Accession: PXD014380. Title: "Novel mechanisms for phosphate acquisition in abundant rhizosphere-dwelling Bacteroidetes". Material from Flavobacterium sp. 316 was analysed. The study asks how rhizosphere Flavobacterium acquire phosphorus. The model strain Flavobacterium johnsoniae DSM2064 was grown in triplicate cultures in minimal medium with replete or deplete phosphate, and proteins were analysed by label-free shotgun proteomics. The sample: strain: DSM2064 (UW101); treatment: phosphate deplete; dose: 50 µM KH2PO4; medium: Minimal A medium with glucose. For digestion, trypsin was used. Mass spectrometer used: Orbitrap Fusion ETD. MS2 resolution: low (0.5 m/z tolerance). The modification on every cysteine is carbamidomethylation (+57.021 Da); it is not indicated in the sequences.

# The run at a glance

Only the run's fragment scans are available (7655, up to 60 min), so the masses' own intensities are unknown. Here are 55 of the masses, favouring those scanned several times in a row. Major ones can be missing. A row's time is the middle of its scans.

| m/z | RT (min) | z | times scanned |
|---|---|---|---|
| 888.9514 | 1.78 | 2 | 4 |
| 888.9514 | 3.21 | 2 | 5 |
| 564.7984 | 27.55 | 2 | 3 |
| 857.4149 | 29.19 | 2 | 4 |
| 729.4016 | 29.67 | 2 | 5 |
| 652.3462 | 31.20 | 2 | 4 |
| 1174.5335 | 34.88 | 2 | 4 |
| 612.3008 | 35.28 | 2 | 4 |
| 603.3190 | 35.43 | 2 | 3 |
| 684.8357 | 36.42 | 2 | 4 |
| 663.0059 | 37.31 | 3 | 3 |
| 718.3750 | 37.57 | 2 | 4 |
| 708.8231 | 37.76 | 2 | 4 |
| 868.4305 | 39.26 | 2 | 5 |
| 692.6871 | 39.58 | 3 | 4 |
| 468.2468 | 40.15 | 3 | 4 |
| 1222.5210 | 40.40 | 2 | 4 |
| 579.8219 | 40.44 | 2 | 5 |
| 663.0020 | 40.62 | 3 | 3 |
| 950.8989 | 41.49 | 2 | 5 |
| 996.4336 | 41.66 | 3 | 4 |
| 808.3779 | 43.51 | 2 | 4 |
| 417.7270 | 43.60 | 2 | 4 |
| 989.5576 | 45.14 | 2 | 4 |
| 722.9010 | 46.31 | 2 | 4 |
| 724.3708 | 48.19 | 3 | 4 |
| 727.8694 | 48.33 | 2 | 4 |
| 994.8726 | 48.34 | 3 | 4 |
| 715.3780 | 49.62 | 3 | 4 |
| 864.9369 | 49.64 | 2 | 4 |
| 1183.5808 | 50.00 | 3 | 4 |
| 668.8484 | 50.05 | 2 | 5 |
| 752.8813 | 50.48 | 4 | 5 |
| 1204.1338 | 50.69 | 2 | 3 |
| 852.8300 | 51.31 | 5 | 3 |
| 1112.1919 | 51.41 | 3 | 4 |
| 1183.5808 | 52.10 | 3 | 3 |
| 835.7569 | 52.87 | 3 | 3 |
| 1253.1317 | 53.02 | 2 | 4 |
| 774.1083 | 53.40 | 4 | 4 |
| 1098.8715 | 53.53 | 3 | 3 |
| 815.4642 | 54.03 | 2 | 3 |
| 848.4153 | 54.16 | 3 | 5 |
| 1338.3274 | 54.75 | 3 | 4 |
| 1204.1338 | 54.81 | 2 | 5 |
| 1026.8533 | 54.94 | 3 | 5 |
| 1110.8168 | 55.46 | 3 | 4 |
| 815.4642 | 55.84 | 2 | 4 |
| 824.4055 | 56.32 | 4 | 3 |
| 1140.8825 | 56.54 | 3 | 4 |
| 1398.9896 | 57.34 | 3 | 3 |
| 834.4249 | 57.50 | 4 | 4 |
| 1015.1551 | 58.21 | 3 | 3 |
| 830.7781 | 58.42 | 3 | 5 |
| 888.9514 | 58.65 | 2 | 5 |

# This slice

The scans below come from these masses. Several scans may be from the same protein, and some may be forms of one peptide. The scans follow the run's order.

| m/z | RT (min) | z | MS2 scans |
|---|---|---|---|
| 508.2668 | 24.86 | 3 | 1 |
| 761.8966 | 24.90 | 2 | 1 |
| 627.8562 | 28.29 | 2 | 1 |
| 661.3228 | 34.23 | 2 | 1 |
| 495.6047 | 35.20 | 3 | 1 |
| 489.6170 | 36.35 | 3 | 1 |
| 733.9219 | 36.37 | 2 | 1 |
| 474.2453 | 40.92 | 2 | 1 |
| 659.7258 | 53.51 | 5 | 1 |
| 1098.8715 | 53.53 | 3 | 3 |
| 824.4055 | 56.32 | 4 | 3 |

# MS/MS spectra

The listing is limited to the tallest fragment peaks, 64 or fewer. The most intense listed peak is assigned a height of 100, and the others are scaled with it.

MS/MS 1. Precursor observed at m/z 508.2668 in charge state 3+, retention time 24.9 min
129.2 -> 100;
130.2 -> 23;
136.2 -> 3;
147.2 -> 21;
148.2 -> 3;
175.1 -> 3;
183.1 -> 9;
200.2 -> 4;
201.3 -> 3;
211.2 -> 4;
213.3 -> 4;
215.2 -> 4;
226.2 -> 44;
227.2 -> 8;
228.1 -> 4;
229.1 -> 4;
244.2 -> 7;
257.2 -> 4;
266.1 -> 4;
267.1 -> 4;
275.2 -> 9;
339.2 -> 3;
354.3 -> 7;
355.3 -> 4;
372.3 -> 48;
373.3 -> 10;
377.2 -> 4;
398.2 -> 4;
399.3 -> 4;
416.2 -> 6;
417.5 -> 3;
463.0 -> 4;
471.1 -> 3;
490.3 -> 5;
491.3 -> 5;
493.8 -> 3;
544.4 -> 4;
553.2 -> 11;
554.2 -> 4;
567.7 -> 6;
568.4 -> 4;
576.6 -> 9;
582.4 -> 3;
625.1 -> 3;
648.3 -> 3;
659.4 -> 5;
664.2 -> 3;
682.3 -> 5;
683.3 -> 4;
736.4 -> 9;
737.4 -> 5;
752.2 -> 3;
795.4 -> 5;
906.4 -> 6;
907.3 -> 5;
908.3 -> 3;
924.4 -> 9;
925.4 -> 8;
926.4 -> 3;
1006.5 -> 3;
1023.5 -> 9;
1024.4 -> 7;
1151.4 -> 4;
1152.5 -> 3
Identified fragments:
147.2: y1
275.2: y2
372.3: y3
244.2: y4 2+
544.4: y5
924.4: y8
648.3: y11 2+
736.4: b6
490.3: b8 2+
576.6: b10 2+
129.2: y1-H2O
354.3: y3-H2O
906.4: y8-H2O
211.2: b2-NH3
339.2: b3-H2O
582.4: b5-NH3
200.2: a2
373.3: y3 13C
737.4: b6 13C
Possible sequences:
1. KVEIEHENGDPKK [99%]

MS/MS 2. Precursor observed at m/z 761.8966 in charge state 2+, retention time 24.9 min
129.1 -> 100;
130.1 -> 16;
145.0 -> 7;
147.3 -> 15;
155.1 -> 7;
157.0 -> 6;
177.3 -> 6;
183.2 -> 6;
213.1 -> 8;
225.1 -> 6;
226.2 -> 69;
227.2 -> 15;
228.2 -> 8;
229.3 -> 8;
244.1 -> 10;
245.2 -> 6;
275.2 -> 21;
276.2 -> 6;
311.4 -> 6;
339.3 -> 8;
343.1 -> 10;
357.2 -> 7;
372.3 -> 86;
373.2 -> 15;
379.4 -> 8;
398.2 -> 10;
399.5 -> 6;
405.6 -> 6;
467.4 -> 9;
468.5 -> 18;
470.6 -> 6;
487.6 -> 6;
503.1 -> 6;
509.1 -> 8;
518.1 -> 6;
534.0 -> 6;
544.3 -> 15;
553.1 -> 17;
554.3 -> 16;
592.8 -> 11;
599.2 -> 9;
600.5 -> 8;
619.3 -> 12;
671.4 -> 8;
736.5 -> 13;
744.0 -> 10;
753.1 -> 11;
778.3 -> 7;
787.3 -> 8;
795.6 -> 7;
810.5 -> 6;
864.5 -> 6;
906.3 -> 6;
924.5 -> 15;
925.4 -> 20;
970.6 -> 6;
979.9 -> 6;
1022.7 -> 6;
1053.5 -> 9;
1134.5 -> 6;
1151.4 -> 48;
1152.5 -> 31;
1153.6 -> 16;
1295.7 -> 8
Same neutral mass as scan 1, in a different charge state and at about the same time. The peaks in common include scan 1's b6, y1, y2, y3, y5 and y8.
Identified fragments:
147.3: y1
275.2: y2
372.3: y3
544.3: y5
787.3: y7
924.5: y8
1053.5: y9
1295.7: y11
357.2: b3
599.2: b5
736.5: b6
1151.4: b10
129.1: y1-H2O
906.3: y8-H2O
339.3: b3-H2O
1134.5: b10-NH3
753.1: parent-H2O 2+
373.2: y3 13C
1152.5: b10 13C
Possible sequences:
1. KVEIEHENGDPKK [99%]

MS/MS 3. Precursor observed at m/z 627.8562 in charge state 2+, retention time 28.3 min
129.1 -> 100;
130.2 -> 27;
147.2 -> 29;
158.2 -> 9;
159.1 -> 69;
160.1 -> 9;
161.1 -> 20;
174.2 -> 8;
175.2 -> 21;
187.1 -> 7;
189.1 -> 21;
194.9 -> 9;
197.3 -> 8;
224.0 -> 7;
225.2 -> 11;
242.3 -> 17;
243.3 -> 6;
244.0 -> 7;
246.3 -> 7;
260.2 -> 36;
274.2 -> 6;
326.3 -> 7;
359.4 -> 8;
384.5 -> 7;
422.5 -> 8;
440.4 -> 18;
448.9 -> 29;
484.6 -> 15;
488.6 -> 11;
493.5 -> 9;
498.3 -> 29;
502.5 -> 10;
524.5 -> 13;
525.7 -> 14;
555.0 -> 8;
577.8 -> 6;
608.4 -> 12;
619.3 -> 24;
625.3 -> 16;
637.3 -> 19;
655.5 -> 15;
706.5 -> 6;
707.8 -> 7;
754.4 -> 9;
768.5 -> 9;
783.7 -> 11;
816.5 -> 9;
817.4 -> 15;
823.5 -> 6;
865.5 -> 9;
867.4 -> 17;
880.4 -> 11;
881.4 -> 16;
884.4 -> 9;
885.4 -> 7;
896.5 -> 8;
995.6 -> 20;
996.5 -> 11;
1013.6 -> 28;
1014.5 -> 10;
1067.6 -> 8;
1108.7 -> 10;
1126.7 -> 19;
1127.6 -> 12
Identified fragments: none made
Possible sequences: no peptide assigned

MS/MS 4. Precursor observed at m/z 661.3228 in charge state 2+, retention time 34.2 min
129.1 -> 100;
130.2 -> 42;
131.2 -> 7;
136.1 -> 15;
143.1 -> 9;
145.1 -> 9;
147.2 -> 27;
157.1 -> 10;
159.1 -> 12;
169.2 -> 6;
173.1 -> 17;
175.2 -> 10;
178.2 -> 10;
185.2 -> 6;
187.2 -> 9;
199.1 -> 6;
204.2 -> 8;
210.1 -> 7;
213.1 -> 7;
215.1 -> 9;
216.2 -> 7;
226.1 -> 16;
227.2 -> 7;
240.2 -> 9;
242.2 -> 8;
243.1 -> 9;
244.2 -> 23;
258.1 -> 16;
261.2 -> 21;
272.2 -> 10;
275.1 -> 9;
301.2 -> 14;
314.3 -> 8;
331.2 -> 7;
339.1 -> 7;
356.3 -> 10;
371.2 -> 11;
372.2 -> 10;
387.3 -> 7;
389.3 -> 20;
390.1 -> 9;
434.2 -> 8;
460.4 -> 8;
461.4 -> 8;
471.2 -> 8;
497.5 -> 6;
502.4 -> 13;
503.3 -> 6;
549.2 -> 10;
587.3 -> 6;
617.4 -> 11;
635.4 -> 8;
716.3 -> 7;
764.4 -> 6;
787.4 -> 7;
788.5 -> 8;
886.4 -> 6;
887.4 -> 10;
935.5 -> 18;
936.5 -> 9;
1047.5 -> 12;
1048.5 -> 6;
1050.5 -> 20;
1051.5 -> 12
Identified fragments:
147.2: y1
261.2: y2
389.3: y3
502.4: y4
617.4: y5
764.4: y6
935.5: y8
1050.5: y9
173.1: b2
272.2: b3
387.3: b4
129.1: y1-H2O
243.1: y2-H2O
371.2: y3-H2O
145.1: a2
244.2: a3 or y2-NH3
936.5: y8 13C
1051.5: y9 13C
Possible sequences:
1. DGVDGNFDIKNK [99%]

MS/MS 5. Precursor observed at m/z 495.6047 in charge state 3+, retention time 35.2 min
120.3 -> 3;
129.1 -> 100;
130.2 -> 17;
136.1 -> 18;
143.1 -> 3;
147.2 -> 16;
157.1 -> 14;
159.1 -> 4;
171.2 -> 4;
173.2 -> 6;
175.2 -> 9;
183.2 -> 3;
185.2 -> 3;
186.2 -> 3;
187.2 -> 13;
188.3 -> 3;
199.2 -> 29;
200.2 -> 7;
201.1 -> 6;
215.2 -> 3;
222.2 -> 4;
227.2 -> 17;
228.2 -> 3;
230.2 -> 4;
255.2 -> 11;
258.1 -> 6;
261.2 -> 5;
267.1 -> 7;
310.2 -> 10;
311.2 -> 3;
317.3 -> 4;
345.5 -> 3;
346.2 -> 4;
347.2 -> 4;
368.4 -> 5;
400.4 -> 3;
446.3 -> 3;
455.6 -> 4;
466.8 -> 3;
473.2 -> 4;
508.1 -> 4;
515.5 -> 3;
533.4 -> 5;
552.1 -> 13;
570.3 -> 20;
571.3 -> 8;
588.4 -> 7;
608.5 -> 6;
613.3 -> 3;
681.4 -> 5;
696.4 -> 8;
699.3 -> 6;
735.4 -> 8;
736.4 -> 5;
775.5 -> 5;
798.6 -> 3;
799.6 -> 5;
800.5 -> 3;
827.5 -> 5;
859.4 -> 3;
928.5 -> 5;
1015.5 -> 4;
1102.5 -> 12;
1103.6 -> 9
Identified fragments:
147.2: y1
310.2: y2
473.2: y3
570.3: y4
699.3: y5
827.5: y6
928.5: y7
1015.5: y8
1102.5: y9
552.1: y9 2+
608.5: y10 2+
157.1: b2
588.4: b11 2+
681.4: y5-H2O
129.1: a2 or y1-H2O
136.1: imm(Y)
571.3: y4 13C
1103.6: y9 13C
Possible sequences:
1. GVIISSTKEPYYK [99%]

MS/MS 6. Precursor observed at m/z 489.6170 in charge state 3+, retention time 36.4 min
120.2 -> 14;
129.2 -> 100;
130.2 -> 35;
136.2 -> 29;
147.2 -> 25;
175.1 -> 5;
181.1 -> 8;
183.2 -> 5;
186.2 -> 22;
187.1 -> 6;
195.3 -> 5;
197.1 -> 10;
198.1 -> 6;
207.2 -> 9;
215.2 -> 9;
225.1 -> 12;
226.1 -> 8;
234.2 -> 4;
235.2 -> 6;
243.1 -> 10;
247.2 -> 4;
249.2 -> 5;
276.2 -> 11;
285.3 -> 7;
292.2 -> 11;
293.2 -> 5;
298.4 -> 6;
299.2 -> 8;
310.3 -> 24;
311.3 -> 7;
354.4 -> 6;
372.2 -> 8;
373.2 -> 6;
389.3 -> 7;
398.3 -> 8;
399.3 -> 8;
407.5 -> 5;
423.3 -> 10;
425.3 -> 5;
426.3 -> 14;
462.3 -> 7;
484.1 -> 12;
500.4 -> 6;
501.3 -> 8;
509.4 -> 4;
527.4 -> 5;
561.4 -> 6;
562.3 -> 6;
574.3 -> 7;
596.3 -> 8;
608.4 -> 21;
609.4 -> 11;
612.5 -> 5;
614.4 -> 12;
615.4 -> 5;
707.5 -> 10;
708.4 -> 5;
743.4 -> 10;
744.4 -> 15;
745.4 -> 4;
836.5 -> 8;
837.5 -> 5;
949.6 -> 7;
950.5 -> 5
Identified fragments:
147.2: y1
310.3: y2
423.3: y3
276.2: y4 2+
608.4: y5
707.5: y6
836.5: y7
949.6: y8
243.1: b2
129.2: y1-H2O
292.2: y2-H2O
225.1: b2-H2O
372.2: b3-H2O
500.4: b4-H2O
501.3: b4-NH3
614.4: b5-NH3
743.4: b6-NH3
215.2: a2
120.2: imm(F)
136.2: imm(Y)
609.4: y5 13C
615.4: b5-NH3 13C
708.4: y6 13C
837.5: y7 13C
950.5: y8 13C
Possible sequences:
1. QNFKLEVGKIYK [99%]

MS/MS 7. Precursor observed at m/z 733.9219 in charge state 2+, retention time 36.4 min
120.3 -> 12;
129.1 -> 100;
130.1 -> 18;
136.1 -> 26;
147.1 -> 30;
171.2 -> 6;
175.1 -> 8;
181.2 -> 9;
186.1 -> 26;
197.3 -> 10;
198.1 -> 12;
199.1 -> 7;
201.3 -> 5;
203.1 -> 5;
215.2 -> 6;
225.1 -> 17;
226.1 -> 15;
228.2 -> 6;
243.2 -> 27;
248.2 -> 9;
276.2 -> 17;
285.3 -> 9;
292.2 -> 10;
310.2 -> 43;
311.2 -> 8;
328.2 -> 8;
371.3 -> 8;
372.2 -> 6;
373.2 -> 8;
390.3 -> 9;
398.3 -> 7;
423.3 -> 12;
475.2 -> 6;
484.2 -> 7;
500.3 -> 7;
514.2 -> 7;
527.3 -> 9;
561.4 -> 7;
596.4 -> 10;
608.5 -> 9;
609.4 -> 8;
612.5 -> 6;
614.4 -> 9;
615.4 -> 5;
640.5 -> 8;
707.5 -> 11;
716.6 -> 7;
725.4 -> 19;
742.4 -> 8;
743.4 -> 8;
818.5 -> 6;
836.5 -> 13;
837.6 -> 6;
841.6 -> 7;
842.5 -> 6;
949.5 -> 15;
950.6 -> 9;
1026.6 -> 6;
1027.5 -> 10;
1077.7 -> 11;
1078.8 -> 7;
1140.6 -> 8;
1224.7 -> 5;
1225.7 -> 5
The same neutral mass as scan 6, in a different charge state and at about the same time. Shared peaks include scan 6's b2, y1, y2, y3, y5, y6, y7 and y8.
Identified fragments:
147.1: y1
310.2: y2
423.3: y3
608.5: y5
707.5: y6
836.5: y7
949.5: y8
475.2: y8 2+
1077.7: y9
1224.7: y10
243.2: b2
390.3: b3
129.1: y1-H2O
292.2: y2-H2O
818.5: y7-H2O
225.1: b2-H2O
373.2: b3-NH3
500.3: b4-H2O
614.4: b5-NH3
742.4: b6-H2O
743.4: b6-NH3
841.6: b7-H2O
1026.6: b9-H2O
1027.5: b9-NH3
1140.6: b10-NH3
215.2: a2
120.3: imm(F)
136.1: imm(Y)
837.6: y7 13C
950.6: y8 13C
1078.8: y9 13C
Possible sequences:
1. QNFKLEVGKIYK [99%]

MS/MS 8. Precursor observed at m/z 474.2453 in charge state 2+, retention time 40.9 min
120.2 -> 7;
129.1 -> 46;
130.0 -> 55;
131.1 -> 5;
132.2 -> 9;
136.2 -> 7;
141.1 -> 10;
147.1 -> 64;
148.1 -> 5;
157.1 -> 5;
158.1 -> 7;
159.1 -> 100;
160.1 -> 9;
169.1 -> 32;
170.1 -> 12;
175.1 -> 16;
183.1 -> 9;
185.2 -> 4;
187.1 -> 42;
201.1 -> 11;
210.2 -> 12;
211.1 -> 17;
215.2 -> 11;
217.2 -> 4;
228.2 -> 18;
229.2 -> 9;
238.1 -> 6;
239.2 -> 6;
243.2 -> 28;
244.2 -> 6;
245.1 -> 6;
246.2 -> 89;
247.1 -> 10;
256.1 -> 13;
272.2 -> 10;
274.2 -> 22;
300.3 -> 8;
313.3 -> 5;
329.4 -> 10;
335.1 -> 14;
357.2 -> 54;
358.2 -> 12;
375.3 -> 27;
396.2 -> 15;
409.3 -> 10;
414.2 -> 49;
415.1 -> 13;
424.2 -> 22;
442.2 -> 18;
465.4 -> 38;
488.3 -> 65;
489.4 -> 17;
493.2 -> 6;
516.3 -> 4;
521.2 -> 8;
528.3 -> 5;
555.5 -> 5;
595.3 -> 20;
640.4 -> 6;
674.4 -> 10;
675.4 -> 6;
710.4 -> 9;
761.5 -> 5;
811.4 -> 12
Identified fragments:
147.1: y1
375.3: y3
488.3: y4
674.4: y5
761.5: y6
187.1: b2
274.2: b3
129.1: y1-H2O
228.2: y2-H2O
357.2: y3-H2O
169.1: b2-H2O
256.1: b3-H2O
442.2: b4-H2O
246.2: y2 or a3
465.4: parent-H2O 2+
489.4: y4 13C
Possible sequences:
1. EGSWLEVK [99%]

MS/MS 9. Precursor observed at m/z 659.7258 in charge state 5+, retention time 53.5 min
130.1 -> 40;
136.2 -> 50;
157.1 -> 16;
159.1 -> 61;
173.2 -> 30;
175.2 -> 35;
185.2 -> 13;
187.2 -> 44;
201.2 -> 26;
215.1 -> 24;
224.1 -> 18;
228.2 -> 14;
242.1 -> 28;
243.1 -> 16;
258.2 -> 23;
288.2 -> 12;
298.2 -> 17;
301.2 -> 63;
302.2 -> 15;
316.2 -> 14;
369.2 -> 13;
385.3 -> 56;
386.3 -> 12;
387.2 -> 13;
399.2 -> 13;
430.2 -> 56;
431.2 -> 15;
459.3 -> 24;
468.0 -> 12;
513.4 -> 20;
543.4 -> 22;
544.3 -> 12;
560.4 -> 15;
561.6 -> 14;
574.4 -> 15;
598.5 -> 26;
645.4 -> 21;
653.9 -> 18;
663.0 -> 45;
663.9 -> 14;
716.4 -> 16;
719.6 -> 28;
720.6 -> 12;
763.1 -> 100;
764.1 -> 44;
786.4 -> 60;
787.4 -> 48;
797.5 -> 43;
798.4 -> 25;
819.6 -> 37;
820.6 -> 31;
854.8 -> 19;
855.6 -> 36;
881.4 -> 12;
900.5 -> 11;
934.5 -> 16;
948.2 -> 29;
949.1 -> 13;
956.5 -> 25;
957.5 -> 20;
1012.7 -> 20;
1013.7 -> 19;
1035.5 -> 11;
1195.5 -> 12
Identified fragments:
175.2: y1
288.2: y2
385.3: y3
513.4: y4
797.5: y6
934.5: y7
468.0: y7 2+
1035.5: y8
1195.5: y9
598.5: y9 2+
663.0: y10 2+
719.6: y11 2+
763.1: y12 2+
819.6: y13 2+
948.2: y15 2+
1012.7: y16 2+
301.2: b2
430.2: b3
543.4: b4
786.4: b6
956.5: b8
157.1: y1-H2O
881.4: b7-H2O
136.2: imm(Y)
159.1: imm(W)
386.3: y3 13C
431.2: b3 13C
798.4: y6 13C
Possible sequences:
1. YHELQDLGTTIEWAISIECTHHFQPLR [99%]

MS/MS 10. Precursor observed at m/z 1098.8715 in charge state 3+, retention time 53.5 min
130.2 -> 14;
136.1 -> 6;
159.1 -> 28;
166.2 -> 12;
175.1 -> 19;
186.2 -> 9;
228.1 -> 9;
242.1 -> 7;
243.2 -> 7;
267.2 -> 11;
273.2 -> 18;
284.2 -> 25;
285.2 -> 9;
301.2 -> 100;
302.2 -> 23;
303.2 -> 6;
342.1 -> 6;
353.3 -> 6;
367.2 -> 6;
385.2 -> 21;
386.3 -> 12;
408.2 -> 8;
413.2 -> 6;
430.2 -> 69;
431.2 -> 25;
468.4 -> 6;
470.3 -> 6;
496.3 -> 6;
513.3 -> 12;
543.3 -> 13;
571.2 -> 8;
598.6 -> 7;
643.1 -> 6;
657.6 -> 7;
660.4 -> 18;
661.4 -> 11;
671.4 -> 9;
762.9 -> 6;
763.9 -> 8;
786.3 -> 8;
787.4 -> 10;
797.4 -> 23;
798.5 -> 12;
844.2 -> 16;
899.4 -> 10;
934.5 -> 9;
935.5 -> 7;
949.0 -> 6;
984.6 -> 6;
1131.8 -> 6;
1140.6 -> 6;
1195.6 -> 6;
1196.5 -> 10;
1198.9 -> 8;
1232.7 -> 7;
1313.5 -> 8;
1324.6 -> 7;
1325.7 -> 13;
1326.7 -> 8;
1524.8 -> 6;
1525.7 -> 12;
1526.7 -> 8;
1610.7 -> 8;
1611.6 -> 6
Same neutral mass as scan 9, in a different charge state and at about the same time. Recurring here: that scan's b6, y1, y3, y4, y6, y7, y9 and y12 2+.
Identified fragments:
175.1: y1
385.2: y3
513.3: y4
660.4: y5
797.4: y6
934.5: y7
1195.6: y9
1324.6: y10
1524.8: y12
762.9: y12 2+
1198.9: y20 2+
301.2: b2
430.2: b3
543.3: b4
671.4: b5
786.3: b6
899.4: b7
496.3: y4-NH3
284.2: b2-NH3
413.2: b3-NH3
1140.6: b10-H2O
273.2: a2
159.1: imm(W)
431.2: b3 13C
798.5: y6 13C
935.5: y7 13C
Possible sequences:
1. YHELQDLGTTIEWAISIECTHHFQPLR [99%]

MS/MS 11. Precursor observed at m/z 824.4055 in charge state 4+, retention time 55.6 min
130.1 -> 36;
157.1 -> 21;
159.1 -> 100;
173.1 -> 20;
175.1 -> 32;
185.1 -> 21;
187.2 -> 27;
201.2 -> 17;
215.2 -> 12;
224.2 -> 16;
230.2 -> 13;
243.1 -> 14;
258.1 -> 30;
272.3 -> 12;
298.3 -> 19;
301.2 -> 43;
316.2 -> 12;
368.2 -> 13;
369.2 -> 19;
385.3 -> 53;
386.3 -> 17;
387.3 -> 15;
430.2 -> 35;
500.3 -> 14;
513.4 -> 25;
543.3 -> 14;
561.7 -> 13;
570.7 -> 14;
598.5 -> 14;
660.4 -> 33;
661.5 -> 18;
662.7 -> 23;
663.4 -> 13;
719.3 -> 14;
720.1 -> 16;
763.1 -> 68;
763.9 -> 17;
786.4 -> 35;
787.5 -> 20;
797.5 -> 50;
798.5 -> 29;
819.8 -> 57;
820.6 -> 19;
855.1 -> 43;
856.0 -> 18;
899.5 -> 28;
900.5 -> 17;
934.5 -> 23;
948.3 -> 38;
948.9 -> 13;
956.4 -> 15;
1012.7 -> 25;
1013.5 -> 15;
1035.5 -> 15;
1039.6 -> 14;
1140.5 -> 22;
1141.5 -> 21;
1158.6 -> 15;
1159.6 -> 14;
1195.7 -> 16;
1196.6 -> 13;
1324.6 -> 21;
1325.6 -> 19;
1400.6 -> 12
The same neutral mass as scan 10, at another charge, but 2 min later. Recurring here: that scan's y3, y4, y5, y6, y7, y9, y10 and y12 2+.
Identified fragments:
175.1: y1
385.3: y3
513.4: y4
660.4: y5
797.5: y6
934.5: y7
1035.5: y8
1195.7: y9
598.5: y9 2+
1324.6: y10
763.1: y12 2+
819.8: y13 2+
855.1: y14 2+
948.3: y15 2+
1012.7: y16 2+
301.2: b2
430.2: b3
543.3: b4
272.3: b4 2+
786.4: b6
899.5: b7
956.4: b8
1158.6: b10
1400.6: b12
157.1: y1-H2O
1039.6: b9-H2O
1140.5: b10-H2O
159.1: imm(W)
386.3: y3 13C
661.5: y5 13C
787.5: b6 13C
798.5: y6 13C
900.5: b7 13C
1159.6: b10 13C
1196.6: y9 13C
1325.6: y10 13C
Possible sequences:
1. YHELQDLGTTIEWAISIECTHHFQPLR [99%]

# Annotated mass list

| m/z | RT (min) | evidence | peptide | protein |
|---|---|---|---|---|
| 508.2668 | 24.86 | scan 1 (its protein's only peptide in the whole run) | KVEIEHENGDPKK | uxuA (rests on one peptide) |
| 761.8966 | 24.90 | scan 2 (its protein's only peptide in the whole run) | KVEIEHENGDPKK | uxuA (rests on one peptide) |
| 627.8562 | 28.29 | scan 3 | unknown | - |
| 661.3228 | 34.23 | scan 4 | DGVDGNFDIKNK | Pectate lyase (A0ABY0LHB7) |
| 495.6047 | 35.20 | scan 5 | GVIISSTKEPYYK | NLP/P60 protein (A0A444W3B4) |
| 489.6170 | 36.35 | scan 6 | QNFKLEVGKIYK | CARDB domain-containing protein (A0A444W037) |
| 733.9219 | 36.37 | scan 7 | QNFKLEVGKIYK | CARDB domain-containing protein (A0A444W037) |
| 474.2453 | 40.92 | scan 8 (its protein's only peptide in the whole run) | EGSWLEVK | Dipeptidase E (A0ABY0M3N6) (rests on one peptide) |
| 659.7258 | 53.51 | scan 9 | YHELQDLGTTIEWAISIECTHHFQPLR | CARDB domain-containing protein (A0A444W037) |
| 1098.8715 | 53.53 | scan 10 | YHELQDLGTTIEWAISIECTHHFQPLR | CARDB domain-containing protein (A0A444W037) |
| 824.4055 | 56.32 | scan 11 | YHELQDLGTTIEWAISIECTHHFQPLR | CARDB domain-containing protein (A0A444W037) |

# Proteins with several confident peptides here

- Scans 6, 7, 9, 10 and 11: 2 peptides of CARDB domain-containing protein (NU08_1559, A0A444W037, Flavobacterium anhuiense). These scans cover residues 26-52 and 60-71 of its 547 residues.